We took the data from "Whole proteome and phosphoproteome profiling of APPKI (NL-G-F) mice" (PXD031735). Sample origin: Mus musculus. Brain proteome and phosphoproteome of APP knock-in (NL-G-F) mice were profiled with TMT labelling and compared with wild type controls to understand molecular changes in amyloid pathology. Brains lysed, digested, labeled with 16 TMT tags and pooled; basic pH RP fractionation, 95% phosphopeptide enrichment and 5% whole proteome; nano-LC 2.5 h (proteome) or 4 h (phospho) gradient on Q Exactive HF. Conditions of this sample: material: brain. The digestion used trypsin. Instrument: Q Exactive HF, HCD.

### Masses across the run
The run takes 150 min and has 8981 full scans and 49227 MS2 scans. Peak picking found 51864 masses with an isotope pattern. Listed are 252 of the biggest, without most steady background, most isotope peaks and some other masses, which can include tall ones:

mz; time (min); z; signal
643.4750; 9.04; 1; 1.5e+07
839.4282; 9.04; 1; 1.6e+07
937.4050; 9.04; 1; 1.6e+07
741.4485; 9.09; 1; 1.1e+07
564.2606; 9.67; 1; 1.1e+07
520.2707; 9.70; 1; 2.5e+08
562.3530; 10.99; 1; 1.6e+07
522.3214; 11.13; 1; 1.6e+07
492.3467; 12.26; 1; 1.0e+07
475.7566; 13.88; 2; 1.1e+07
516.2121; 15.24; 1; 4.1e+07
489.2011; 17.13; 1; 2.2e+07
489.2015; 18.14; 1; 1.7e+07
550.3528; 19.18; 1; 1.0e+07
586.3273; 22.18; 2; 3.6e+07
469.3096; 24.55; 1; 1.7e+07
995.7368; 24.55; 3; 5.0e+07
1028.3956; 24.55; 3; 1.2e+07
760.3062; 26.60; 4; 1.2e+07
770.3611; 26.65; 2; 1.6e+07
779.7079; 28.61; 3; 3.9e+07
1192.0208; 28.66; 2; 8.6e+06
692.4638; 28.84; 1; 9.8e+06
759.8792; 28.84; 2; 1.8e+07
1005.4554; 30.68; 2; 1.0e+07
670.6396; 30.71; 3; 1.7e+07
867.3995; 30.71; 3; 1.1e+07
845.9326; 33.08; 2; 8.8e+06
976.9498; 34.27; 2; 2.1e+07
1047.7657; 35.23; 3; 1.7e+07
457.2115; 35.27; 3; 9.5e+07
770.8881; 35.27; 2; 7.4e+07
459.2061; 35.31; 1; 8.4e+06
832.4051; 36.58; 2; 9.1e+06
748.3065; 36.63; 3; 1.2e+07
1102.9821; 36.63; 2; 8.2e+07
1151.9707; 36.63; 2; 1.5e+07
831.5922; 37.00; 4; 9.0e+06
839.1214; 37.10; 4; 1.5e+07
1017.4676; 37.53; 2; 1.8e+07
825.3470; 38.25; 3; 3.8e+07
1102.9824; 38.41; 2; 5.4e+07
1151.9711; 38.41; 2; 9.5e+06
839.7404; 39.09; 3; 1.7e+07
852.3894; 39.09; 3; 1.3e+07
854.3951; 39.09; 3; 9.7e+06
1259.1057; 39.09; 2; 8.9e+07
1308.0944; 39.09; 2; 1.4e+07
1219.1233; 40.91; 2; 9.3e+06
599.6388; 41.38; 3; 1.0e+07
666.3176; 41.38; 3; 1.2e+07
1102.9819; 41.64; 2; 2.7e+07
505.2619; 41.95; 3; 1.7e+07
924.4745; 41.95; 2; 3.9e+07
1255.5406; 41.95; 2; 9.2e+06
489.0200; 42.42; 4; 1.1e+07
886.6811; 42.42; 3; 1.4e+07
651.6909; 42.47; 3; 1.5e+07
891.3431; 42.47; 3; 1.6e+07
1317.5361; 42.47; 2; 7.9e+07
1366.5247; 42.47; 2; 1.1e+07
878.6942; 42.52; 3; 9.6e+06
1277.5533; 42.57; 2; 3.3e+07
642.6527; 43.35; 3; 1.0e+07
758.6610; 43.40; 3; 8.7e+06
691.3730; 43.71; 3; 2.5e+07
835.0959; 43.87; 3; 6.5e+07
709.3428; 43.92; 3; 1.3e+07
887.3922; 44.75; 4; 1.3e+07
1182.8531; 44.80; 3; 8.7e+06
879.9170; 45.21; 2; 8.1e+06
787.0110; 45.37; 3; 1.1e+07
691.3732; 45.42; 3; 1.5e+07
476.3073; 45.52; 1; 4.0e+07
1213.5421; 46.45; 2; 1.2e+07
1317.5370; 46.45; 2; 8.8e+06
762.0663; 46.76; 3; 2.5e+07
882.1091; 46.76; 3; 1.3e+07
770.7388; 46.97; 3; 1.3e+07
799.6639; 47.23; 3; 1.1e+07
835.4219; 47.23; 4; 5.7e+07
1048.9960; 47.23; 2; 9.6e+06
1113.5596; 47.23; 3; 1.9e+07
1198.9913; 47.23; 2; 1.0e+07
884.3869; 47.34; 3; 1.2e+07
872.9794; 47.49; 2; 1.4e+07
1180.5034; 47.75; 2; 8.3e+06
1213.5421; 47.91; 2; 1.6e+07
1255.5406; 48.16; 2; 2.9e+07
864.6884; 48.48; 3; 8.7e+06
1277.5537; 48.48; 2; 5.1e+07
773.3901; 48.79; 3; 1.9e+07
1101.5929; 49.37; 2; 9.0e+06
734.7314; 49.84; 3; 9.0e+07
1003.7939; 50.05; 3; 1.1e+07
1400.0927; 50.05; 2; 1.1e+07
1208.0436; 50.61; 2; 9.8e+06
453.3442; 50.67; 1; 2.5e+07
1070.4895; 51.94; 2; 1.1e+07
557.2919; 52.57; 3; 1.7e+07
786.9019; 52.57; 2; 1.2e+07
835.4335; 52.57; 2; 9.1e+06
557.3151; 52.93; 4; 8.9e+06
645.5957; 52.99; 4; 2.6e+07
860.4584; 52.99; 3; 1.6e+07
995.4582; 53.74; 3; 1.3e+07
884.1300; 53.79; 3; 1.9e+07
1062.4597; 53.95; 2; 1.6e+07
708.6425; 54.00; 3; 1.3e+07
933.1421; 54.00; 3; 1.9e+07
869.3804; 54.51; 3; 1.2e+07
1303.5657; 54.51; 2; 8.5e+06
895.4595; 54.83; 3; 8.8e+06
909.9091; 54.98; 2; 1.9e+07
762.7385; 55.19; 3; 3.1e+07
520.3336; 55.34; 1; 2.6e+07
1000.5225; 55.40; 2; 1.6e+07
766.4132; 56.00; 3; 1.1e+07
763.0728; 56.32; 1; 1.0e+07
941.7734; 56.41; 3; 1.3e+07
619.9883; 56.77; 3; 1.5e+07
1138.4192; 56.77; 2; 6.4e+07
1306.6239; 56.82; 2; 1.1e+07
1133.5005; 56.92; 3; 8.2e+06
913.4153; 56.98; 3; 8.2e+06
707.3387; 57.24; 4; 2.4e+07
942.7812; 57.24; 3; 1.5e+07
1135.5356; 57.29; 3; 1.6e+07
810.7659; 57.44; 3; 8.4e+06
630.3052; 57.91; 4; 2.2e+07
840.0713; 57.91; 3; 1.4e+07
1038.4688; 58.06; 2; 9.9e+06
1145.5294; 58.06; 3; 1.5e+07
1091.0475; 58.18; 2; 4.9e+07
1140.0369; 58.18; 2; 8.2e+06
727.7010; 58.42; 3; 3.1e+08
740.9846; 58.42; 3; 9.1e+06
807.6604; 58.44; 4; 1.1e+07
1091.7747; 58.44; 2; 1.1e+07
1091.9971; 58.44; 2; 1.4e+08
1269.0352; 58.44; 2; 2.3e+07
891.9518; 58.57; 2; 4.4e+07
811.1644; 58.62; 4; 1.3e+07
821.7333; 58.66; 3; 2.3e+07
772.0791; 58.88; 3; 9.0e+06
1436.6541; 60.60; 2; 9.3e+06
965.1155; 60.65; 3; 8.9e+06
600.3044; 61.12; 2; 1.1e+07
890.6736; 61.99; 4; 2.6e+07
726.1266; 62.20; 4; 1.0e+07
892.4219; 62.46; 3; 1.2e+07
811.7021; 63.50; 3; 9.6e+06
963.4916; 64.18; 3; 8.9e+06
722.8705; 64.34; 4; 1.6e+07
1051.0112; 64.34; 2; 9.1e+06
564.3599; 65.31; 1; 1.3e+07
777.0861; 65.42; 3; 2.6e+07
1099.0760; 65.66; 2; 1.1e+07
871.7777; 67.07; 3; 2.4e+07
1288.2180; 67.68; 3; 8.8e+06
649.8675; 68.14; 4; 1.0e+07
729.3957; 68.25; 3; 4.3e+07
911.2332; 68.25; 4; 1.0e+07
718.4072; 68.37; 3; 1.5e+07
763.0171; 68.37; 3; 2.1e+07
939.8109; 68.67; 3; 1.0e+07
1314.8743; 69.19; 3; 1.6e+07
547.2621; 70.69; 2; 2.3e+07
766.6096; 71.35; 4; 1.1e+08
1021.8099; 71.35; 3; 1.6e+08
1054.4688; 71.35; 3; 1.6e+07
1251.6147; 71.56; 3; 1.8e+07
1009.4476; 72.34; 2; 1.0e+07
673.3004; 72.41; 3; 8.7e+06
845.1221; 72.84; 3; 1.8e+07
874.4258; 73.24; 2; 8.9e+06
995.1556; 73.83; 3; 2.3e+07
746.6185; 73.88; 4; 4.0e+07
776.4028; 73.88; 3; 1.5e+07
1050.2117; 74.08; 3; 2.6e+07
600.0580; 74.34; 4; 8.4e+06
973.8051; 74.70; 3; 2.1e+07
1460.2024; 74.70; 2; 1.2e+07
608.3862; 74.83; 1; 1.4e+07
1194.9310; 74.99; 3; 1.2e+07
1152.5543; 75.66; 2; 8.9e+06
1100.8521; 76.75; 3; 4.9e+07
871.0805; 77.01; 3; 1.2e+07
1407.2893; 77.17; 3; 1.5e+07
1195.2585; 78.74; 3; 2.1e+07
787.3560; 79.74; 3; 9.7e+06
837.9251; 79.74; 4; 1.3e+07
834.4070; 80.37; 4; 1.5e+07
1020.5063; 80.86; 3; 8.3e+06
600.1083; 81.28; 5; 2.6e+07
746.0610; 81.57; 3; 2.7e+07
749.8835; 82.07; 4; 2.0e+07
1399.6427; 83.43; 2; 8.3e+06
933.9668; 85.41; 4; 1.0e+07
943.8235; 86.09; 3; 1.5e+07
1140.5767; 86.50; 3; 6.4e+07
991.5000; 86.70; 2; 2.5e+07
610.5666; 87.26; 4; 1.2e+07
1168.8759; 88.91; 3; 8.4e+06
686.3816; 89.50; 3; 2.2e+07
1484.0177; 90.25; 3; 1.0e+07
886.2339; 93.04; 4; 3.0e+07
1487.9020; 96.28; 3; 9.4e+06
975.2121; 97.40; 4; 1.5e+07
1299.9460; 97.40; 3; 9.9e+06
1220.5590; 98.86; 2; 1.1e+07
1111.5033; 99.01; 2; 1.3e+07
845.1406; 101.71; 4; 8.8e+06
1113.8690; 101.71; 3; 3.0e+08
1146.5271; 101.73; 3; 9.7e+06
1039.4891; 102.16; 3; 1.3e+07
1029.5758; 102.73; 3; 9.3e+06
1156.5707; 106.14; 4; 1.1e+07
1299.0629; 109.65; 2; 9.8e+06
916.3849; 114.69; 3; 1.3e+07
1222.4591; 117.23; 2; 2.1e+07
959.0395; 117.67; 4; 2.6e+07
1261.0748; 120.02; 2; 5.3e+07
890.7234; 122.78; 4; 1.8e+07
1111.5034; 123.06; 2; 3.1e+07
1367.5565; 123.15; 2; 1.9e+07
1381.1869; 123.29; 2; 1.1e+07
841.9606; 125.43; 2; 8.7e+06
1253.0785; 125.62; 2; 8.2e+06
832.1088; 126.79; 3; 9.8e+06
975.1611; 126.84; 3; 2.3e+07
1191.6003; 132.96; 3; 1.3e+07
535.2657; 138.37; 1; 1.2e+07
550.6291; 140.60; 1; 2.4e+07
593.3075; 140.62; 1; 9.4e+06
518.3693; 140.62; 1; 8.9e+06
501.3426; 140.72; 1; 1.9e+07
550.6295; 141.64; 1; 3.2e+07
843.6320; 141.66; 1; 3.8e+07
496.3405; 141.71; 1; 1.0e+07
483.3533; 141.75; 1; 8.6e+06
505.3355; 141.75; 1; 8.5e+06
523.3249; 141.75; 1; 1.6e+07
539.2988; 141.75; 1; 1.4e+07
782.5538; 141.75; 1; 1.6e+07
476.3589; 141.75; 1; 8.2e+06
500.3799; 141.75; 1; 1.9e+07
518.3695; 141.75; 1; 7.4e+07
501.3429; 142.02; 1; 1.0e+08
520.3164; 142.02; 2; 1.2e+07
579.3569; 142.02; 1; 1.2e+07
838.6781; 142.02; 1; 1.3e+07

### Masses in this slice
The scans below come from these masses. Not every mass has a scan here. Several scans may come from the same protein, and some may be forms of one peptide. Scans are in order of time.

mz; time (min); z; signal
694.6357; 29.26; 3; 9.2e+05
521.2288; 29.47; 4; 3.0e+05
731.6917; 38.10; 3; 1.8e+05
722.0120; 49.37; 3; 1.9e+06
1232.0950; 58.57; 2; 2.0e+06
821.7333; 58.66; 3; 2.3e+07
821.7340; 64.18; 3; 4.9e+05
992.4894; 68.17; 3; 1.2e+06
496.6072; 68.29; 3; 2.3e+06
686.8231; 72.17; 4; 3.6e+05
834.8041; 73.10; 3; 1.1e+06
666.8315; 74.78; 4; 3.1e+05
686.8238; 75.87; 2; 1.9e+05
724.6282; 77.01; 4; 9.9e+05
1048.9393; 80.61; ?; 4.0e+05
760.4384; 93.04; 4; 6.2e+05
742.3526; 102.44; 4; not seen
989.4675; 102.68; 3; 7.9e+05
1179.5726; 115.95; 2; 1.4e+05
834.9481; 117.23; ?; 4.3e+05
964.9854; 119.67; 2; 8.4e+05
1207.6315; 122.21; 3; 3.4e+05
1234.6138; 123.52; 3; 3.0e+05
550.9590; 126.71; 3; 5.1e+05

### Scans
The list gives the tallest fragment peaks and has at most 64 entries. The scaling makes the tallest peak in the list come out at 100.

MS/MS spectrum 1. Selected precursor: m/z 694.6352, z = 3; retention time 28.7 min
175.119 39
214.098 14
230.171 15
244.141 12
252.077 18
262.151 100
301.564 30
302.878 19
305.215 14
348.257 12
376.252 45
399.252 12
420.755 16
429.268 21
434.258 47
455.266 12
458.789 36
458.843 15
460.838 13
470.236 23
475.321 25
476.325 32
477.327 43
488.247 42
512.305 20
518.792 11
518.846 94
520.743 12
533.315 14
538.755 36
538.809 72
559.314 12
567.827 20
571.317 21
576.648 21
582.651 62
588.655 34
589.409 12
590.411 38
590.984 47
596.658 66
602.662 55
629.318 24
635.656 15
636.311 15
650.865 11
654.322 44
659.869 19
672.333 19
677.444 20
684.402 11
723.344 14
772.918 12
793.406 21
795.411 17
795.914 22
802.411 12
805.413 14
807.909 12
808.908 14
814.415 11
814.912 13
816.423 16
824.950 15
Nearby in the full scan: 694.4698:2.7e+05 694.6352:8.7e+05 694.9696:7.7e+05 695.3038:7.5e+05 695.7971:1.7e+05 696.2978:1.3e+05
What each peak is: 175.12: y1, 244.14: y2-H2O, 262.15: y2, 305.22: whole tag, 420.76: b4²⁺, 434.26: b1, 455.27: b5-H3PO4²⁺, 470.24: y4-H2O, 488.25: y4, 533.32: b6-H3PO4²⁺, 571.32: b2, 654.32: y6-H3PO4, 684.40: b3
Leading candidate: (+304.21)-EHLRS(+79.97)RS(+79.97)PS(+79.97)PESR
Assignment confidence: fairly confident
Protein: Tight junction protein 2 (Tjp2, Q9Z0U1)

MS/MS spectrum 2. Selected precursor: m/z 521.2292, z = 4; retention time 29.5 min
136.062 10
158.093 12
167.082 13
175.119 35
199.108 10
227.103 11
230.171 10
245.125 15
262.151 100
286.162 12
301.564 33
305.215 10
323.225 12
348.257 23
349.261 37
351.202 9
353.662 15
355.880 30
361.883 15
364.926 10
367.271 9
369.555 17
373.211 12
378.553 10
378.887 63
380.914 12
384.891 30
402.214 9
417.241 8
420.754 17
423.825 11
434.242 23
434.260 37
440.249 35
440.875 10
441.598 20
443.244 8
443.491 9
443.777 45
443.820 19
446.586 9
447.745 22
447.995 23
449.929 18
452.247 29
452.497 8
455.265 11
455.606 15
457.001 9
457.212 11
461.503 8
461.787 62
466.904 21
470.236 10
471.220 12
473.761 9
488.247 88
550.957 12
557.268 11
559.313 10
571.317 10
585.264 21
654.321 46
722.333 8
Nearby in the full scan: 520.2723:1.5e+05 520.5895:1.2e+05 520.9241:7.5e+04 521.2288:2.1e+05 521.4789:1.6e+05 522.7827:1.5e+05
Same neutral mass as scan 1, in a different charge state. The peaks in common include scan 1's b1, b2, b4²⁺, y1, y2 and y4.
What each peak is: 158.09: y1-NH3, 175.12: y1, 245.13: y2-NH3, 262.15: y2, 286.16: b2²⁺, 305.22: whole tag, 420.75: b4²⁺, 434.26: b1, 455.27: b5-H3PO4²⁺, 470.24: y4-H2O, 471.22: y4-NH3, 488.25: y4, 557.27: y5-H3PO4, 571.32: b2, 654.32: y6-H3PO4
Leading candidate: (+304.21)-EHLRS(+79.97)RS(+79.97)PS(+79.97)PESR
Assignment confidence: confident
Protein: Tight junction protein 2 (Tjp2, Q9Z0U1)

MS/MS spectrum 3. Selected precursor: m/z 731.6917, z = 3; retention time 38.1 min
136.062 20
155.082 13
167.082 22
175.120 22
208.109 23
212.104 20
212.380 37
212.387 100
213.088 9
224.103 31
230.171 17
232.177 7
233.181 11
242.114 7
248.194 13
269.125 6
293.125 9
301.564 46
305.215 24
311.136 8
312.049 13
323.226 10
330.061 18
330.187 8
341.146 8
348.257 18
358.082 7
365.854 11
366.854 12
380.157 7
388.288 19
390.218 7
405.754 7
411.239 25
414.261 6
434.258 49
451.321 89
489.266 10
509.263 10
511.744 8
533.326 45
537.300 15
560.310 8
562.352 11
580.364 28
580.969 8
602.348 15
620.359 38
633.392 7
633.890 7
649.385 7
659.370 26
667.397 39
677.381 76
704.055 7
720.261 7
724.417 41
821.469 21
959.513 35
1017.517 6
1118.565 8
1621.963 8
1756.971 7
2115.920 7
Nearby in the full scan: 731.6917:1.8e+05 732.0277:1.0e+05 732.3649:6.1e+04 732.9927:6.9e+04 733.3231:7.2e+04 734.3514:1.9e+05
What each peak is: 155.08: int(GP), 212.10: int(PN), 224.10: int(SGP-H2O), 242.11: int(SGP), 269.13: int(GPN), 305.22: whole tag, 341.15: int(PNE), 411.24: y5²⁺, 434.26: b1, 451.32: y1, 489.27: y7-H3PO4²⁺, 533.33: b2, 562.35: y2-H2O, 580.36: y2, 602.35: b3-H2O, 620.36: b3, 649.39: y3-H2O, 659.37: b4-H2O, 667.40: y3, 677.38: b4, 724.42: y4, 821.47: y5, 1017.52: b7, 1118.57: b8
Leading candidate: (+304.21)-EVSGPNETSS(+79.97)PGSEK(+304.21)
Assignment confidence: leaning
Not ruled out: (+304.21)-EVSGPNETS(+79.97)SPGSEK(+304.21) [doubtful]
Protein: SRC kinase signaling inhibitor 1 (Srcin1, Q9QWI6)

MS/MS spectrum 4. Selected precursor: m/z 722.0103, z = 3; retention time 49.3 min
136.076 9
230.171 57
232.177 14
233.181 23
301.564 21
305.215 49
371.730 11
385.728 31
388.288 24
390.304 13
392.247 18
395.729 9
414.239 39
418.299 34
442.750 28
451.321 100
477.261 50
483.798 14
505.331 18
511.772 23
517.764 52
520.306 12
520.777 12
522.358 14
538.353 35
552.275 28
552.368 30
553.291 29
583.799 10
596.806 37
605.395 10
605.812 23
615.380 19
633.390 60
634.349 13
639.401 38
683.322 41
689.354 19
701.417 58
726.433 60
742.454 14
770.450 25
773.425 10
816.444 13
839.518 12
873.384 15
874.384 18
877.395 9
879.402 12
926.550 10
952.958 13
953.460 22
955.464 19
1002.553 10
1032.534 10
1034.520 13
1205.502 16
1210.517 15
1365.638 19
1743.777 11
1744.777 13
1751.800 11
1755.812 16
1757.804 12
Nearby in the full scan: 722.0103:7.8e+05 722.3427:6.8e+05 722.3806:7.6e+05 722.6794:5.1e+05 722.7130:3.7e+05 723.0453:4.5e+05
What each peak is: 136.08: imm. Y, 305.22: whole tag, 392.25: b1, 395.73: b4²⁺, 451.32: y1, 517.76: b6²⁺, 520.31: b2, 538.35: y2, 552.28: b7-H3PO4²⁺, 634.35: b3, 683.32: b9-H3PO4²⁺, 689.35: prec-H3PO4³⁺, 701.42: y3, 773.43: b4-NH3, 816.44: y4, 1032.53: y6-H3PO4, 1034.52: b6, 1365.64: b9-H3PO4
Leading candidate: (+304.21)-SQNREDS(+79.97)FDYSK(+304.21)
Assignment confidence: confident
Protein: Tight junction protein 2 (Tjp2, Q9Z0U1)

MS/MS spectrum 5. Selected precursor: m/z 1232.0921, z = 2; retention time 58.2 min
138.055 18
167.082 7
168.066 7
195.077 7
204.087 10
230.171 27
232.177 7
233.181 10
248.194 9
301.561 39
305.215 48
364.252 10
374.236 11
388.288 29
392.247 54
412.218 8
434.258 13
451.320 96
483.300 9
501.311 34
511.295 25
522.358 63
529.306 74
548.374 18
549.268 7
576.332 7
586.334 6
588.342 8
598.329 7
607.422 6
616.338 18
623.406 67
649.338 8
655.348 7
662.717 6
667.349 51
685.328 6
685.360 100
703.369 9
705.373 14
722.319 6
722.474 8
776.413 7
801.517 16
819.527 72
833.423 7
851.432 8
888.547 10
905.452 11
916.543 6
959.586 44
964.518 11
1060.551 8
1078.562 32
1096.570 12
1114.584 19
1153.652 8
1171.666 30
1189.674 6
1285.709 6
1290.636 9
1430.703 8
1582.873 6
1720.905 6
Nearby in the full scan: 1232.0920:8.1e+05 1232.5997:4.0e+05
What each peak is: 305.22: whole tag, 364.25: a1, 392.25: b1, 412.22: int(PSLN), 451.32: y1, 501.31: a2, 511.30: b2-H2O, 522.36: y2, 529.31: b2, 586.33: y9-H3PO4²⁺, 588.34: a3, 598.33: b3-H2O, 616.34: b3, 623.41: y3, 685.36: b4-H3PO4, 722.47: y4, 801.52: y5-H2O, 819.53: y5, 888.55: y6-H3PO4, 959.59: y7-H3PO4, 1096.57: b8-H3PO4, 1171.67: y9-H3PO4, 1285.71: y10-H3PO4, 1582.87: y13-H3PO4
Leading candidate: (+304.21)-SHSS(+79.97)PSLNPDAS(+79.97)PVTAK(+304.21)
Assignment confidence: leaning
Not ruled out: (+304.21)-SHSSPS(+79.97)LNPDAS(+79.97)PVTAK(+304.21) [doubtful]
Protein: PH and SEC7 domain-containing protein 3 (Psd3, Q2PFD7)

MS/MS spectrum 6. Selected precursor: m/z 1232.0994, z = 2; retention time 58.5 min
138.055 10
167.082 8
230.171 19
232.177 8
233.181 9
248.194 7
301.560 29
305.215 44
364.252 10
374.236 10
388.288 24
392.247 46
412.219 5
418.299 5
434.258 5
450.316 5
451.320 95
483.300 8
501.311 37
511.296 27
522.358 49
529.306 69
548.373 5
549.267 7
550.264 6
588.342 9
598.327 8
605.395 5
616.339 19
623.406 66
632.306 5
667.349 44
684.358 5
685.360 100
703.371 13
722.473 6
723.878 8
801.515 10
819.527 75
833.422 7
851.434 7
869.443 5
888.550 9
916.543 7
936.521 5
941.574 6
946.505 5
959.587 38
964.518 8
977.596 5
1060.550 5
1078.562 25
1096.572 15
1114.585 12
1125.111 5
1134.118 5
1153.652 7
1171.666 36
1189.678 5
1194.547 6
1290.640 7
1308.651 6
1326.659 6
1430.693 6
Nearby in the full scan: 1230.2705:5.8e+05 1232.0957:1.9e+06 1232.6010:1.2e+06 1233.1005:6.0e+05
What each peak is: 305.22: whole tag, 364.25: a1, 392.25: b1, 451.32: y1, 501.31: a2, 511.30: b2-H2O, 522.36: y2, 529.31: b2, 588.34: a3, 598.33: b3-H2O, 605.40: y3-H2O, 616.34: b3, 623.41: y3, 685.36: b4-H2O, 703.37: b4, 722.47: y4, 801.52: y5-H2O, 819.53: y5, 869.44: b6-H3PO4, 888.55: y6-H3PO4, 959.59: y7-H3PO4, 1096.57: b8-H3PO4, 1171.67: y9-H3PO4, 1194.55: b8, 1308.65: b10-H3PO4
Leading candidate: (+304.21)-SHSSPS(+79.97)LNPDAS(+79.97)PVTAK(+304.21)
Assignment confidence: fairly confident
Not ruled out: (+304.21)-SHSS(+79.97)PSLNPDAS(+79.97)PVTAK(+304.21) [doubtful]
Protein: PH and SEC7 domain-containing protein 3 (Psd3, Q2PFD7)

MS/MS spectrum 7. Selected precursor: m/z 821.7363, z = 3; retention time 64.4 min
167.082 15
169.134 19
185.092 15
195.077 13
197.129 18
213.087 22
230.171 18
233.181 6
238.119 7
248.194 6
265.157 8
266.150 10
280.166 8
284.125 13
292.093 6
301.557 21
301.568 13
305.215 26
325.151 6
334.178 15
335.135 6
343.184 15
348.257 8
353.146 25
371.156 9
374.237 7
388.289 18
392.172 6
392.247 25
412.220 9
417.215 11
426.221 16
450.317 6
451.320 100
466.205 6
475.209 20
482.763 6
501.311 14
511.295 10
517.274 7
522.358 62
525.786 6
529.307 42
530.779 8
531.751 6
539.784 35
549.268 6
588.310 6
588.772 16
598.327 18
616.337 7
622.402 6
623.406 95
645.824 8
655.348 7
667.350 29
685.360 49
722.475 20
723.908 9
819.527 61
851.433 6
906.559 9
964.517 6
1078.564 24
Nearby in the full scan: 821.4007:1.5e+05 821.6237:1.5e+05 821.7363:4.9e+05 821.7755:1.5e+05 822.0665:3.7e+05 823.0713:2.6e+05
Same neutral mass as scan 6, at another charge, but 6 min later. A modification may sit on another residue here, which would move the fragments between the two sites. The peaks in common include scan 6's b1, b2, b3, y1, y2, y3, y4 and y5.
What each peak is: 167.08: int(SP-H2O), 169.13: int(PV-CO), 185.09: int(SP), 197.13: int(PV), 213.09: int(PD), 265.16: b2²⁺, 284.13: int(PDA), 305.22: whole tag, 343.18: b4-H3PO4²⁺, 371.16: int(PDAS), 392.17: b4²⁺, 392.25: b1, 451.32: y1, 475.21: b6-H3PO4²⁺, 501.31: a2, 511.30: b2-H2O, 522.36: y2, 529.31: b2, 531.75: b7-H3PO4²⁺, 588.77: b8-H3PO4²⁺, 598.33: b3-H2O, 616.34: b3, 623.41: y3, 685.36: b4-H3PO4, 722.48: y4, 819.53: y5, 906.56: y6
Leading candidate: (+304.21)-SHSS(+79.97)PS(+79.97)LNPDASPVTAK(+304.21)
Assignment confidence: fairly confident
Protein: PH and SEC7 domain-containing protein 3 (Psd3, Q2PFD7)

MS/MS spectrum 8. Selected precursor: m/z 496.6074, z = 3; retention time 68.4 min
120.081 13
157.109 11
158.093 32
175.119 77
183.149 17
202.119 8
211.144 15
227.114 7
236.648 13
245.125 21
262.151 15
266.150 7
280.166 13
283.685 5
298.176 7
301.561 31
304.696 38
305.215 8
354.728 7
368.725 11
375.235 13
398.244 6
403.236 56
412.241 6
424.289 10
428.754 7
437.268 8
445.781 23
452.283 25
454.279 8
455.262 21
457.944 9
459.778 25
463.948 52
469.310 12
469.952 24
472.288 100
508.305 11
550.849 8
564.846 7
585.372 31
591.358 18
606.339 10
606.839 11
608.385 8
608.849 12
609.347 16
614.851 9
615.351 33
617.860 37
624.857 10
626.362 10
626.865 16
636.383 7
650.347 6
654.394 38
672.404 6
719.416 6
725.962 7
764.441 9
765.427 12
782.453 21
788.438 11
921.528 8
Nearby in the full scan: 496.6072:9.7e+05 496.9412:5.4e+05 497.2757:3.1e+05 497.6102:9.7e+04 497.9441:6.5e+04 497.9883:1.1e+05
What each peak is: 120.08: imm. F, 157.11: y1-H2O, 158.09: y1-NH3, 175.12: y1, 183.15: int(LP-CO), 211.14: int(LP), 236.65: y4²⁺, 245.13: y2-NH3, 262.15: y2, 280.17: int(PLS-H2O), 298.18: int(PLS), 304.70: b2²⁺, 305.22: whole tag, 368.73: b3²⁺, 375.24: y3, 403.24: b4-H3PO4²⁺, 424.29: a1, 452.28: b1, 454.28: y4-H2O, 455.26: y4-NH3, 459.78: b5-H3PO4²⁺, 463.95: prec-H3PO4³⁺, 472.29: y4, 508.31: b6-H3PO4²⁺, 564.85: b7-H3PO4²⁺, 585.37: y5, 591.36: b2-NH3, 608.39: b2, 654.39: y6-H3PO4, 719.42: b3-NH3, 782.45: y7-H3PO4
Leading candidate: (+304.21)-FRQS(+79.97)LPLSR
Assignment confidence: confident
Protein: SRC kinase signaling inhibitor 1 (Srcin1, Q9QWI6)

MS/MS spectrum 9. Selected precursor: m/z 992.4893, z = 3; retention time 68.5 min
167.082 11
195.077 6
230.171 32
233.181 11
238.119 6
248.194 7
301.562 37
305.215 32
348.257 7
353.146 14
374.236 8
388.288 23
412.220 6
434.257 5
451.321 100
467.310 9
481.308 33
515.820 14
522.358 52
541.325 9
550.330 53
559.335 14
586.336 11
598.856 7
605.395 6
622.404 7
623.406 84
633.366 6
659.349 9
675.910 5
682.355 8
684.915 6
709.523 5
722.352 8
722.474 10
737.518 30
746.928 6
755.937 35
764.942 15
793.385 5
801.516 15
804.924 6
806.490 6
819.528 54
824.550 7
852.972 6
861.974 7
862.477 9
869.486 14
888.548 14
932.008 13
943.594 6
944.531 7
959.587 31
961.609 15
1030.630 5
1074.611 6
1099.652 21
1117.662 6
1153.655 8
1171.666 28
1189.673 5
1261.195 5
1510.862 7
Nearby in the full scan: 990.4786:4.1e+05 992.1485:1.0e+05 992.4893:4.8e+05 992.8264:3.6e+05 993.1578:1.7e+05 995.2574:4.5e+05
Relative to scan 7, the neutral mass is about 512.26 Da heavier. Recurring here: that scan's y1, y2, y3, y4 and y5.
What each peak is: 305.22: whole tag, 451.32: y1, 481.31: b3²⁺, 515.82: b4-H3PO4²⁺, 522.36: y2, 559.34: b5-H3PO4²⁺, 586.34: y9-H3PO4²⁺, 605.40: y3-H2O, 623.41: y3, 709.52: a1, 722.47: y4, 737.52: b1, 801.52: y5-H2O, 804.92: b9-H3PO4²⁺, 819.53: y5, 824.55: b2, 888.55: y6-H3PO4, 943.59: b3-H2O, 959.59: y7-H3PO4, 961.61: b3, 1030.63: b4-H3PO4, 1074.61: y8-H3PO4, 1117.66: b5-H3PO4, 1171.67: y9-H3PO4
Leading candidate: (+304.21)-K(+304.21)SHS(+79.97)SPS(+79.97)LNPDAS(+79.97)PVTAK(+304.21)
Assignment confidence: fairly confident
Not ruled out: (+304.21)-K(+304.21)SHSS(+79.97)PS(+79.97)LNPDAS(+79.97)PVTAK(+304.21) [doubtful]
Protein: PH and SEC7 domain-containing protein 3 (Psd3, Q2PFD7)

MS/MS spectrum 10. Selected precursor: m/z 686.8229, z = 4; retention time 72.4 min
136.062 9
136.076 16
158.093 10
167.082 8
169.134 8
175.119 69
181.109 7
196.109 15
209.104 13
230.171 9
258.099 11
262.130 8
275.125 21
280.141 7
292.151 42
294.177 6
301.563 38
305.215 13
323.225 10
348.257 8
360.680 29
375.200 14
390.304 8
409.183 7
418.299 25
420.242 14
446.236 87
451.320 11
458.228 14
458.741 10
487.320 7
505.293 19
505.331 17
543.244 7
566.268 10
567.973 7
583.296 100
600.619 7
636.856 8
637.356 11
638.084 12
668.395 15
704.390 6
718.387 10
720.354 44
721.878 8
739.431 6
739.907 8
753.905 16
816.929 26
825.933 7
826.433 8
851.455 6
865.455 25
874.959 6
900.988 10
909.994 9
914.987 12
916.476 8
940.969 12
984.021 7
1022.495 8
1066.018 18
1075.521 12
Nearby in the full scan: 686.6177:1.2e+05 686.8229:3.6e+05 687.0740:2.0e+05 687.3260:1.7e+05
What each peak is: 136.08: imm. Y, 158.09: y1-NH3, 175.12: y1, 181.11: int(HA-CO), 209.10: int(HA), 275.13: int(HH), 280.14: int(HAA), 292.15: y5²⁺, 305.22: whole tag, 360.68: y6²⁺, 375.20: y3, 390.30: a1, 409.18: int(HAAE), 418.30: b1, 446.24: y4, 458.74: y8²⁺, 487.32: b2-H2O, 505.29: b7²⁺, 505.33: b2, 566.27: y5-NH3, 583.30: y5, 636.86: b10-H3PO4²⁺, 637.36: b10-H3PO4²⁺ iso1, 668.40: b3, 718.39: b11-H3PO4²⁺, 720.35: y6, 739.43: b4, 753.91: b12-H3PO4²⁺, 916.48: y8
Leading candidate: (+304.21)-LSYAGGRPPS(+79.97)YAGS(+79.97)PVHHAAER
Assignment confidence: fairly confident
Not ruled out: (+304.21)-LSYAGGRPPS(+79.97)Y(+79.97)AGSPVHHAAER [doubtful]
Protein: SRC kinase signaling inhibitor 1 (Srcin1, Q9QWI6)

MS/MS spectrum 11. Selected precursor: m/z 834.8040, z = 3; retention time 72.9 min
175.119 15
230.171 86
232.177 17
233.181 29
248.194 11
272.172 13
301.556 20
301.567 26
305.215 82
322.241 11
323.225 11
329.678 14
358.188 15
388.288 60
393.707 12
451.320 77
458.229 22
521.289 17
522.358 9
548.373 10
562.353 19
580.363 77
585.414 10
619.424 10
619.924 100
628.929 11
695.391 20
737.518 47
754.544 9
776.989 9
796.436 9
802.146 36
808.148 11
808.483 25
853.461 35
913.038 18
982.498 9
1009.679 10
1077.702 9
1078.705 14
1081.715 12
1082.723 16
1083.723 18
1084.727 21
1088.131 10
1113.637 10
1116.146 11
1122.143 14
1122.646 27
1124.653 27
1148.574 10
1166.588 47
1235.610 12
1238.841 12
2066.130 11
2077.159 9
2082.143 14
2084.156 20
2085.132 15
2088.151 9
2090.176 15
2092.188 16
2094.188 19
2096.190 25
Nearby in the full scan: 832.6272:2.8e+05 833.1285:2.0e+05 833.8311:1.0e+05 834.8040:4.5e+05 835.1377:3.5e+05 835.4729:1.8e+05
What each peak is: 305.22: whole tag, 451.32: y1, 562.35: y2-H2O, 580.36: y2, 585.41: b2²⁺, 619.92: b3-H3PO4²⁺, 695.39: y3, 737.52: b1, 796.44: y4, 802.15: prec-H3PO4³⁺, 853.46: y5, 913.04: b9-H3PO4²⁺, 982.50: y6, 1148.57: y8-H2O, 1166.59: y8, 1235.61: y9-H3PO4, 1238.84: b3-H3PO4
Leading candidate: (+304.21)-K(+304.21)K(+304.21)S(+79.97)PSEGTDEK(+304.21)
Assignment confidence: confident
Protein: PH and SEC7 domain-containing protein 3 (Psd3, Q2PFD7)

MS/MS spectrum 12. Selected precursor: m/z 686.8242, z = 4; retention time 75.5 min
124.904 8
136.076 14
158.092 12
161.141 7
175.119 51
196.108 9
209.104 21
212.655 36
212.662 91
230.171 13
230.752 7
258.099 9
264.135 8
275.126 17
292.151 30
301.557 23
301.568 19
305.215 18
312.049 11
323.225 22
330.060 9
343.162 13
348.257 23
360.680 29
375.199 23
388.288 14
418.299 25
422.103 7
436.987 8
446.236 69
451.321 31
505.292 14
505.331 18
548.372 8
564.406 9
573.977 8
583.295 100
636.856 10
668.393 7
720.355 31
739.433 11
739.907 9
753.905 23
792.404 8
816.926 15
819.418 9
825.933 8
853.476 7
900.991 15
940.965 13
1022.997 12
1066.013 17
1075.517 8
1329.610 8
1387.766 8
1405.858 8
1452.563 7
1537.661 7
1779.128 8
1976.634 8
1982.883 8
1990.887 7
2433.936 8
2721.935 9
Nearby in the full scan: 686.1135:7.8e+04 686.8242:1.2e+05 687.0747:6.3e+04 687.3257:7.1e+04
The same precursor as scan 10, but 3 min later. Shared peaks include scan 10's b7²⁺, y1, y3, y4, y5, y5²⁺, y6 and y6²⁺.
What each peak is: 136.08: imm. Y, 158.09: y1-NH3, 175.12: y1, 209.10: int(HA), 275.13: int(HH), 292.15: y5²⁺, 305.22: whole tag, 360.68: y6²⁺, 375.20: y3, 418.30: b1, 446.24: y4, 505.29: b7²⁺, 505.33: b2, 583.30: y5, 636.86: b10-H3PO4²⁺, 668.39: b3, 720.36: y6, 739.43: b4, 753.91: b12-H3PO4²⁺, 819.42: y7, 853.48: b6
Leading candidate: (+304.21)-LSYAGGRPPS(+79.97)YAGS(+79.97)PVHHAAER
Assignment confidence: leaning
Not ruled out: (+304.21)-LSYAGGRPPS(+79.97)Y(+79.97)AGSPVHHAAER [doubtful]
Protein: SRC kinase signaling inhibitor 1 (Srcin1, Q9QWI6)

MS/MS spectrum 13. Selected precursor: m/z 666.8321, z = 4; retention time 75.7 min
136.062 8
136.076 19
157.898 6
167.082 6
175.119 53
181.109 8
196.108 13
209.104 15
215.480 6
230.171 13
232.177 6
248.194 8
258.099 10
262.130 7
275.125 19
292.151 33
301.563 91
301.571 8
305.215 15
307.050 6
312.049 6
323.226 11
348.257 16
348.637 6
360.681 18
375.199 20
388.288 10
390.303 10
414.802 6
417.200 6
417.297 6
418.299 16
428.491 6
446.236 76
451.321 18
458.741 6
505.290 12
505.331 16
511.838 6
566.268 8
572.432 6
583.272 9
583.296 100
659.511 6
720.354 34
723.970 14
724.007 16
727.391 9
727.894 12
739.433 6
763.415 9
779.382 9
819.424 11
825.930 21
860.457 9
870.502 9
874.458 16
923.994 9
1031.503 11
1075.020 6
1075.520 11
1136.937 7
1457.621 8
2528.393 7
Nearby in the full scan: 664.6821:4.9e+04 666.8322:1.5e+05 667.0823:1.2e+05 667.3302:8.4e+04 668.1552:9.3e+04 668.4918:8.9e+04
Against scan 10, this peptide measures about 79.96 Da lighter. Shared peaks include that scan's y1, y3, y4, y5, y5²⁺, y6, y6²⁺ and y8²⁺.
What each peak is: 136.08: imm. Y, 175.12: y1, 181.11: int(HA-CO), 209.10: int(HA), 275.13: int(HH), 292.15: y5²⁺, 305.22: whole tag, 360.68: y6²⁺, 375.20: y3, 390.30: a1, 417.20: int(HHAA), 418.30: b1, 446.24: y4, 458.74: y8²⁺, 505.29: b7²⁺, 505.33: b2, 566.27: y5-NH3, 583.30: y5, 720.35: y6, 727.39: b11²⁺, 727.89: b11²⁺ iso1, 739.43: b4, 779.38: y15-H3PO4²⁺, 819.42: y7, 825.93: b14-H3PO4²⁺, 874.46: b15-H3PO4²⁺, 923.99: b16-H3PO4²⁺, 1031.50: y20-H3PO4²⁺, 1075.02: y21-H3PO4²⁺, 1075.52: y21-H3PO4²⁺ iso1
Leading candidate: (+304.21)-LSYAGGRPPSYAGS(+79.97)PVHHAAER
Assignment confidence: fairly confident
Protein: SRC kinase signaling inhibitor 1 (Srcin1, Q9QWI6)

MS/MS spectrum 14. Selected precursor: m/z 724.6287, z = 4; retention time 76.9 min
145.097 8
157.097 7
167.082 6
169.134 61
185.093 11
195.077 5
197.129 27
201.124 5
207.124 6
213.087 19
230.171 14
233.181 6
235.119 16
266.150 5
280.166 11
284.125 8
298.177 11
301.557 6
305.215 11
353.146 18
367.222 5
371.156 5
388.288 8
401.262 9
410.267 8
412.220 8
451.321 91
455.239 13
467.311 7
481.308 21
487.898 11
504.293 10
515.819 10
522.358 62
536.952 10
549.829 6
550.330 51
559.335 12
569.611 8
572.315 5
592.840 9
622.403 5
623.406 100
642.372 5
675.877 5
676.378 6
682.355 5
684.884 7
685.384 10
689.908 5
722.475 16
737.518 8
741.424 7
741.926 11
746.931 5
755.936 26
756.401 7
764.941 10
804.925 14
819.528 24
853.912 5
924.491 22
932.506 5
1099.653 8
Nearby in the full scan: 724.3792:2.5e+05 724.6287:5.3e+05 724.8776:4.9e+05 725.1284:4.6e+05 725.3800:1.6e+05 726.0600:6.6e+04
What each peak is: 157.10: int(SP-CO), 167.08: int(SP-H2O), 169.13: int(PV-CO), 185.09: int(SP), 197.13: int(PV), 201.12: int(VT), 213.09: int(PD), 280.17: int(PVT-H2O), 284.13: int(PDA), 298.18: int(PVT), 305.22: whole tag, 371.16: int(PDAS), 401.26: y5-H2O²⁺, 410.27: y5²⁺, 451.32: y1, 481.31: b3²⁺, 515.82: b4-H3PO4²⁺, 522.36: y2, 559.34: b5-H3PO4²⁺, 569.61: b9³⁺, 623.41: y3, 722.48: y4, 737.52: b1, 804.93: b9-H3PO4²⁺, 819.53: y5, 853.91: b9²⁺
Leading candidate: (+304.21)-K(+304.21)SHS(+79.97)SPS(+79.97)LNPDASPVTAK(+304.21)
Assignment confidence: tentative
Not ruled out: (+304.21)-K(+304.21)SHSS(+79.97)PS(+79.97)LNPDASPVTAK(+304.21) [doubtful]; (+304.21)-K(+304.21)SHS(+79.97)S(+79.97)PSLNPDASPVTAK(+304.21) [doubtful]
Protein: PH and SEC7 domain-containing protein 3 (Psd3, Q2PFD7)

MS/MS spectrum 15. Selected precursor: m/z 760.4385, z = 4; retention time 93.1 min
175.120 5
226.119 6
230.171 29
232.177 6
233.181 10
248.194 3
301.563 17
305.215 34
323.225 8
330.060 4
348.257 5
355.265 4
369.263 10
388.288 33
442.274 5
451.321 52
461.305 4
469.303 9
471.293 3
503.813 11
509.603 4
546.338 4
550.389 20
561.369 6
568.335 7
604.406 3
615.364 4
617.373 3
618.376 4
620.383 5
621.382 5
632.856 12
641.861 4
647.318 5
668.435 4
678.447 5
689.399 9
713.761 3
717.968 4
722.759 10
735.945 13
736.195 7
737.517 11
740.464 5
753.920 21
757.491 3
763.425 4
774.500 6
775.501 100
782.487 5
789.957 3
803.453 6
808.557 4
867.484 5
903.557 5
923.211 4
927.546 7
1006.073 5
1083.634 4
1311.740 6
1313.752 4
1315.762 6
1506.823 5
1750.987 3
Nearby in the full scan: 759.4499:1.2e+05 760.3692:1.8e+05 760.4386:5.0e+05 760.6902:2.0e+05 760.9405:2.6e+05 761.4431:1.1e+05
What each peak is: 226.12: int(PQ), 305.22: whole tag, 369.26: b1²⁺, 451.32: y1, 469.30: b3²⁺, 503.81: b4-H3PO4²⁺, 550.39: y2, 561.37: int(QK(+304.21)), 568.34: b5-H3PO4²⁺, 604.41: y5²⁺, 632.86: b6-H3PO4²⁺, 668.44: y6²⁺, 678.45: y3, 689.40: b7-H3PO4²⁺, 717.97: y7²⁺, 735.95: prec-H3PO4⁴⁺, 736.20: prec-H3PO4⁴⁺ iso1, 737.52: b1, 753.92: b8-H3PO4²⁺, 757.49: y4-H2O, 775.50: y4, 782.49: y8²⁺, 803.45: b9-H3PO4²⁺, 808.56: b2, 867.48: b10-H3PO4²⁺, 903.56: y10²⁺, 1083.63: b11-H3PO4²⁺, 1506.82: b8-H3PO4
Leading candidate: (+304.21)-K(+304.21)AES(+79.97)EELEVQK(+304.21)PQVK(+304.21)
Assignment confidence: confident
Protein: SRC kinase signaling inhibitor 1 (Srcin1, Q9QWI6)

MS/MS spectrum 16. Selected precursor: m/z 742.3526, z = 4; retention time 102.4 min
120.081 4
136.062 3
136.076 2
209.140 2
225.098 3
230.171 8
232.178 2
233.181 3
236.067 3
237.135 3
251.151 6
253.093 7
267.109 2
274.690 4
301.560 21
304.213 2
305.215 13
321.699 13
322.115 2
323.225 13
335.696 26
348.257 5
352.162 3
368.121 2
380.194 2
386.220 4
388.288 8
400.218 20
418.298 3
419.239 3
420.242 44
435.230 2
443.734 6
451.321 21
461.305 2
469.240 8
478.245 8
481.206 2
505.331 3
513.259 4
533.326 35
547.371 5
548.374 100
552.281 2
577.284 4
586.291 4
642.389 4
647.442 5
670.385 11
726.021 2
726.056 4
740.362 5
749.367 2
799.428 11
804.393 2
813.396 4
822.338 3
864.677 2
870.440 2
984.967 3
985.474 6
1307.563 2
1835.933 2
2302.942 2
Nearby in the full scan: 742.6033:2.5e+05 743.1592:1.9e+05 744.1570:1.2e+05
What each peak is: 120.08: imm. F, 209.14: int(HV-CO), 225.10: int(DH-CO), 237.14: int(HV), 251.15: int(LH), 253.09: int(DH), 267.11: int(HE), 274.69: y2²⁺, 305.22: whole tag, 335.70: b3²⁺, 352.16: int(DHV), 368.12: int(DDH), 380.19: int(LHE), 400.22: b4²⁺, 419.24: y8³⁺, 420.24: b1, 443.73: b5²⁺, 451.32: y1, 478.25: b6-H3PO4²⁺, 481.21: int(IDDH), 505.33: a2, 533.33: b2, 548.37: y2, 642.39: a3, 647.44: y3, 670.39: b3, 740.36: y10²⁺, 799.43: b4, 2302.94: b17-NH3
Leading candidate: (+304.21)-DLHESS(+79.97)FSLSGS(+79.97)QIDDHVPK(+304.21)
Assignment confidence: leaning
Not ruled out: (+304.21)-DLHESS(+79.97)FSLS(+79.97)GSQIDDHVPK(+304.21) [doubtful]; (+304.21)-DLHESS(+79.97)FS(+79.97)LSGSQIDDHVPK(+304.21) [doubtful]
Protein: Dihydropyrimidinase-related protein 5 (Dpysl5, Q9EQF6)

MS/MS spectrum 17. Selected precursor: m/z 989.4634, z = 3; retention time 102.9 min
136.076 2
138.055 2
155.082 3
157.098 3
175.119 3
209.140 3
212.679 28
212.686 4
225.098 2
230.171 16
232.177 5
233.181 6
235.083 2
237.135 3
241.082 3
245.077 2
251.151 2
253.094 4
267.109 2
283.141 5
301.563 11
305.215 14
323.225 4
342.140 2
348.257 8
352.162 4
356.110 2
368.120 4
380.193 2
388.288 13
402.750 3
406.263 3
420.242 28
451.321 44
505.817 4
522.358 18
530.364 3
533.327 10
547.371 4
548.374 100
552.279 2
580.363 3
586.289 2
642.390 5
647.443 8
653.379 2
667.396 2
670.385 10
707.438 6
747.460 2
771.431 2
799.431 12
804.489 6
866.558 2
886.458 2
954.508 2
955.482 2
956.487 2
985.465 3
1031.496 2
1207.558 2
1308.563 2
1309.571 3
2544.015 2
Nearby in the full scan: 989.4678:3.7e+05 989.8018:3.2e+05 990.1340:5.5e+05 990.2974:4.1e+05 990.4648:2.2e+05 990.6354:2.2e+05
What each peak is: 209.14: int(HV-CO), 225.10: int(DH-CO), 237.14: int(HV), 251.15: int(LH), 253.09: int(DH), 267.11: int(HE), 305.22: whole tag, 352.16: int(DHV), 368.12: int(DDH), 380.19: int(LHE), 420.24: b1, 451.32: y1, 530.36: y2-H2O, 533.33: b2, 548.37: y2, 642.39: a3, 647.44: y3, 670.39: b3, 771.43: a4, 799.43: b4, 886.46: b5, 955.48: b6-H3PO4, 956.49: b6-H3PO4 iso1
Leading candidate: (+304.21)-DLHESS(+79.97)FSLSGS(+79.97)QIDDHVPK(+304.21)
Assignment confidence: doubtful
Not ruled out: (+304.21)-DLHESS(+79.97)FS(+79.97)LSGSQIDDHVPK(+304.21) [doubtful]; (+304.21)-DLHESS(+79.97)FSLS(+79.97)GSQIDDHVPK(+304.21) [doubtful]; (+304.21)-DLHESSFS(+79.97)LSGS(+79.97)QIDDHVPK(+304.21) [doubtful]
Protein: Dihydropyrimidinase-related protein 5 (Dpysl5, Q9EQF6), if the peptide is right

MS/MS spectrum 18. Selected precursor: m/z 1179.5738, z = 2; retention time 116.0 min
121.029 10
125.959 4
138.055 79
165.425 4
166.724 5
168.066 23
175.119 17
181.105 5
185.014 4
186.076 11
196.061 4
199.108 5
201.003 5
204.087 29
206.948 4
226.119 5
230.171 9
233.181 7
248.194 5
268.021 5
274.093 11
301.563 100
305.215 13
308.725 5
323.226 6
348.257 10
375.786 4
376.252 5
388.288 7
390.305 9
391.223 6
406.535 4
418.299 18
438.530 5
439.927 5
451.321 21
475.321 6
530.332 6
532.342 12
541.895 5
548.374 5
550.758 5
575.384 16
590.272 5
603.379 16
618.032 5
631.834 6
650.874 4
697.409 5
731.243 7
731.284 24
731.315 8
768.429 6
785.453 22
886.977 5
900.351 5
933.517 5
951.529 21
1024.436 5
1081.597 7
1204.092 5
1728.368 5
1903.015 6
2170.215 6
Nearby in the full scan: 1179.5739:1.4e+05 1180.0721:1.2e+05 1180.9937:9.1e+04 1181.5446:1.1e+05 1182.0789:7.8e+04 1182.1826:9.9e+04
What each peak is: 175.12: y1, 305.22: whole tag, 390.31: a1, 418.30: b1, 475.32: b2, 530.33: y4, 532.34: b3, 575.38: a4, 603.38: b4, 768.43: y7-NH3, 785.45: y7, 951.53: y9-H3PO4
Leading candidate: (+304.21)-LGGAPTGQGVS(+79.97)PS(+79.97)PSAILER
Assignment confidence: tentative
Not ruled out: (+304.21)-LGGAPT(+79.97)GQGVSPS(+79.97)PSAILER [doubtful]
Protein: SRC kinase signaling inhibitor 1 (Srcin1, Q9QWI6)

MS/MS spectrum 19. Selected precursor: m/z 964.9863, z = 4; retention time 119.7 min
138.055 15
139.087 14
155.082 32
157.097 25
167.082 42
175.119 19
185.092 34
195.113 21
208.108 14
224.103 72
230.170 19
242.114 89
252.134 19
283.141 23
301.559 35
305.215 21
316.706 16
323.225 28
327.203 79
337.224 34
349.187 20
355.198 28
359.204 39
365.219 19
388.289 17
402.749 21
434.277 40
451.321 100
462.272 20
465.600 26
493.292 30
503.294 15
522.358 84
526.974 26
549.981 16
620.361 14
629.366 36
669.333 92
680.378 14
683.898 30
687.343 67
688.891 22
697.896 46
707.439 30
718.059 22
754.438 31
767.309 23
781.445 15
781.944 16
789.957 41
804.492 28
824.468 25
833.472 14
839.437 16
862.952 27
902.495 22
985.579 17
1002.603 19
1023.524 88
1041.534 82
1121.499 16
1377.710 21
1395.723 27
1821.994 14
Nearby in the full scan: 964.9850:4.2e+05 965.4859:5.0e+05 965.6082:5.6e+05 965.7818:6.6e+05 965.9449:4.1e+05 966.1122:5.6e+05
What each peak is: 175.12: y1, 224.10: int(PSG-H2O), 242.11: int(PSG), 252.13: int(PPG), 305.22: whole tag, 349.19: int(PPPG), 355.20: int(GLPS), 359.20: y3, 365.22: int(PPGL), 462.27: int(PPPGL), 465.60: b10³⁺, 493.29: b6-NH3²⁺, 503.29: b11³⁺, 526.97: b12³⁺, 620.36: b9-H2O²⁺, 629.37: b9²⁺, 669.33: y7-H3PO4, 688.89: b10-H2O²⁺, 697.90: b10²⁺, 754.44: b11²⁺, 767.31: y7, 781.45: b12-NH3²⁺, 781.94: b12-NH3²⁺ iso1, 789.96: b12²⁺, 824.47: b13-H2O²⁺, 833.47: b13²⁺, 839.44: y9-H3PO4, 985.58: b6-NH3, 1002.60: b6, 1023.52: y11-H3PO4, 1121.50: y11, 1377.71: y15-H3PO4, 1821.99: b15-H3PO4
Leading candidate: (+304.21)-RLNNLSPASHLASSS(+79.97)PPPGLPSGLPSGLPSGS(+79.97)PSR isolated at M+1
Assignment confidence: tentative
Not ruled out: (+304.21)-RLNNLSPASHLASS(+79.97)SPPPGLPSGLPSGLPSGS(+79.97)PSR isolated at M+1 [doubtful]; (+304.21)-RLNNLSPASHLAS(+79.97)SSPPPGLPSGLPSGLPSGS(+79.97)PSR isolated at M+1 [doubtful]; (+304.21)-RLNNLSPASHLASSS(+79.97)PPPGLPSGLPSGLPS(+79.97)GSPSR isolated at M+1 [doubtful]
Protein: SRC kinase signaling inhibitor 1 (Srcin1, Q9QWI6)

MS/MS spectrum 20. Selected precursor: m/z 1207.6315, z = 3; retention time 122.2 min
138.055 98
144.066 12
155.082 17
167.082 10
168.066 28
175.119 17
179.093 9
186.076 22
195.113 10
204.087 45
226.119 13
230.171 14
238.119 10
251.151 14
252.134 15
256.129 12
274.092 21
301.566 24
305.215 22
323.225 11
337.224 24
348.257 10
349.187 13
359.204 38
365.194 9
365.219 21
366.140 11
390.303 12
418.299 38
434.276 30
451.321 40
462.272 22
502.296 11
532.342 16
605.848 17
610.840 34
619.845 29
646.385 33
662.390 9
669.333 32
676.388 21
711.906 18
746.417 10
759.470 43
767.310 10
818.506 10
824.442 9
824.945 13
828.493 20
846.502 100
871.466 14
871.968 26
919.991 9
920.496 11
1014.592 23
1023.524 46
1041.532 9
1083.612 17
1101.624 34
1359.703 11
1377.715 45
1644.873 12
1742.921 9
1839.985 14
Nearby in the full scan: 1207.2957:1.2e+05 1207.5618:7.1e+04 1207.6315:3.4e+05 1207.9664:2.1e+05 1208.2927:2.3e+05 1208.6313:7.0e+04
What each peak is: 155.08: int(PG), 175.12: y1, 195.11: int(PP), 238.12: int(SPA-H2O), 251.15: int(HL), 252.13: int(PPG), 256.13: int(SPA), 305.22: whole tag, 349.19: int(PPPG), 359.20: y3, 365.22: int(PPGL), 390.30: a1, 418.30: b1, 462.27: int(PPPGL), 532.34: b2, 610.84: b9-H2O²⁺, 619.85: b9²⁺, 646.39: b3, 669.33: y7-H3PO4, 676.39: b10²⁺, 711.91: b11²⁺, 746.42: b12-H2O²⁺, 759.47: b4, 767.31: y7, 818.51: a5, 828.49: b5-H2O, 846.50: b5, 871.47: y19-H3PO4²⁺, 871.97: y19-H3PO4²⁺ iso1, 919.99: y20-H3PO4²⁺, 920.50: y20-H3PO4²⁺ iso1, 1014.59: b7, 1023.52: y11-H3PO4, 1083.61: b8-H2O, 1101.62: b8, 1377.72: y15-H3PO4, 1644.87: y18-H3PO4
Leading candidate: (+304.21)-LNNLSPASHLASSSPPPGLPSGLPSGLPSGS(+79.97)PSR isolated at M+1
Assignment confidence: leaning
Not ruled out: (+304.21)-LNNLSPASHLASSSPPPGLPSGLPSGLPS(+79.97)GSPSR isolated at M+1 [doubtful]
Protein: SRC kinase signaling inhibitor 1 (Srcin1, Q9QWI6)

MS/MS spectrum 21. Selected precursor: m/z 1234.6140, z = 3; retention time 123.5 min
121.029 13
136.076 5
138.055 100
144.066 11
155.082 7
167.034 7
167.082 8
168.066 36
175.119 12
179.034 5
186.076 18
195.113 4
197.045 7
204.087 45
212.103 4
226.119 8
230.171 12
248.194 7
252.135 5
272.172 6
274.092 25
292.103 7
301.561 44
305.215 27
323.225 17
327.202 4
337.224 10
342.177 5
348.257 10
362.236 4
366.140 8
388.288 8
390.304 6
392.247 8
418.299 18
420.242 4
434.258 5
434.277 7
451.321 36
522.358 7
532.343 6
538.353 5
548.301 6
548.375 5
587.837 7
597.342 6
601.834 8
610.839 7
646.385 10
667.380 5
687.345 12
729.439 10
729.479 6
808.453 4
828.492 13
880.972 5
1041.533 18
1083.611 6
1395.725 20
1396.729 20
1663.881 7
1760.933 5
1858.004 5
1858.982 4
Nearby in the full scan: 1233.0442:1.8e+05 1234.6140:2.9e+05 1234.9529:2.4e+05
What each peak is: 175.12: y1, 252.14: y5²⁺, 305.22: whole tag, 342.18: y3-NH3, 390.30: a1, 418.30: b1, 532.34: b2, 610.84: b9-H3PO4²⁺, 646.39: b3, 667.38: b10-H3PO4²⁺, 687.35: y7, 828.49: b5-H3PO4, 1041.53: y11, 1083.61: b8-H3PO4, 1395.73: y15, 1396.73: y15 iso1
Leading candidate: (+304.21)-LNNLS(+79.97)PASHLASSS(+79.97)PPPGLPSGLPSGLPSGSPSR isolated at M+2
Assignment confidence: tentative
Not ruled out: (+304.21)-LNNLS(+79.97)PASHLASS(+79.97)SPPPGLPSGLPSGLPSGSPSR isolated at M+2 [doubtful]; (+304.21)-LNNLS(+79.97)PASHLAS(+79.97)SSPPPGLPSGLPSGLPSGSPSR isolated at M+2 [doubtful]
Protein: SRC kinase signaling inhibitor 1 (Srcin1, Q9QWI6)

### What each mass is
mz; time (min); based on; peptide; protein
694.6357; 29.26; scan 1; (+304.21)-EHLRS(+79.97)RS(+79.97)PS(+79.97)PESR; Tjp2
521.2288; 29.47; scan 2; (+304.21)-EHLRS(+79.97)RS(+79.97)PS(+79.97)PESR; Tjp2
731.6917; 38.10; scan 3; (+304.21)-EVSGPNETSS(+79.97)PGSEK(+304.21) (site uncertain); Srcin1
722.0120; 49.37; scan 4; (+304.21)-SQNREDS(+79.97)FDYSK(+304.21); Tjp2
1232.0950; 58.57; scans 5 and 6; (+304.21)-SHSSPS(+79.97)LNPDAS(+79.97)PVTAK(+304.21) (site uncertain); Psd3
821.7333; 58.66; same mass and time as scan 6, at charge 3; (+304.21)-SHSSPS(+79.97)LNPDAS(+79.97)PVTAK(+304.21) (site uncertain); Psd3
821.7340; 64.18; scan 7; (+304.21)-SHSS(+79.97)PS(+79.97)LNPDASPVTAK(+304.21); Psd3
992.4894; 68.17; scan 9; (+304.21)-K(+304.21)SHS(+79.97)SPS(+79.97)LNPDAS(+79.97)PVTAK(+304.21) (site uncertain); Psd3
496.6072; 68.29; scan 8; (+304.21)-FRQS(+79.97)LPLSR; Srcin1
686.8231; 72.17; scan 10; (+304.21)-LSYAGGRPPS(+79.97)YAGS(+79.97)PVHHAAER (site uncertain); Srcin1
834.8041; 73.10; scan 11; (+304.21)-K(+304.21)K(+304.21)S(+79.97)PSEGTDEK(+304.21); Psd3
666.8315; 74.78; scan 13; (+304.21)-LSYAGGRPPSYAGS(+79.97)PVHHAAER; Srcin1
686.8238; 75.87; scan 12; (+304.21)-LSYAGGRPPS(+79.97)YAGS(+79.97)PVHHAAER (site uncertain); Srcin1
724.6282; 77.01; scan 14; (+304.21)-K(+304.21)SHS(+79.97)SPS(+79.97)LNPDASPVTAK(+304.21) (site uncertain); Psd3
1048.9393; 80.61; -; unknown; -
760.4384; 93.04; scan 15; (+304.21)-K(+304.21)AES(+79.97)EELEVQK(+304.21)PQVK(+304.21); Srcin1
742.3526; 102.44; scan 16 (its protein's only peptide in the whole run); (+304.21)-DLHESS(+79.97)FSLSGS(+79.97)QIDDHVPK(+304.21) (site uncertain); Dpysl5 (rests on one peptide)
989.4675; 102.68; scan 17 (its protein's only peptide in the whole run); (+304.21)-DLHESS(+79.97)FSLSGS(+79.97)QIDDHVPK(+304.21) (only a guess); Dpysl5, if the peptide is right (rests on one peptide)
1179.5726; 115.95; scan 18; (+304.21)-LGGAPTGQGVS(+79.97)PS(+79.97)PSAILER (site uncertain); Srcin1
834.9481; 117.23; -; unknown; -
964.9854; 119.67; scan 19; (+304.21)-RLNNLSPASHLASSS(+79.97)PPPGLPSGLPSGLPSGS(+79.97)PSR isolated at M+1 (site uncertain); Srcin1
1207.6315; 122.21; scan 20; (+304.21)-LNNLSPASHLASSSPPPGLPSGLPSGLPSGS(+79.97)PSR isolated at M+1 (site uncertain); Srcin1
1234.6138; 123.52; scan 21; (+304.21)-LNNLS(+79.97)PASHLASSS(+79.97)PPPGLPSGLPSGLPSGSPSR isolated at M+2 (site uncertain); Srcin1
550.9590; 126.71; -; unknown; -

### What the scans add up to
- Scans 1, 2 and 4: 2 peptides of Tight junction protein 2 (Tjp2, Q9Z0U1). These scans cover residues 259-271 and 982-993 of its 1167 residues.
- Scans 3, 8, 10, 12, 13, 15, 18, 19, 20 and 21: 7 peptides of SRC kinase signaling inhibitor 1 (Srcin1, Q9QWI6). These scans cover residues 230-238, 361-395, 398-439, 1107-1121 and 1213-1227 of its 1250 residues.
- Scans 5, 6, 7, 9, 11 and 14: 3 peptides of PH and SEC7 domain-containing protein 3 (Psd3, Q2PFD7). These scans cover residues 735-745 and 997-1014 of its 1037 residues.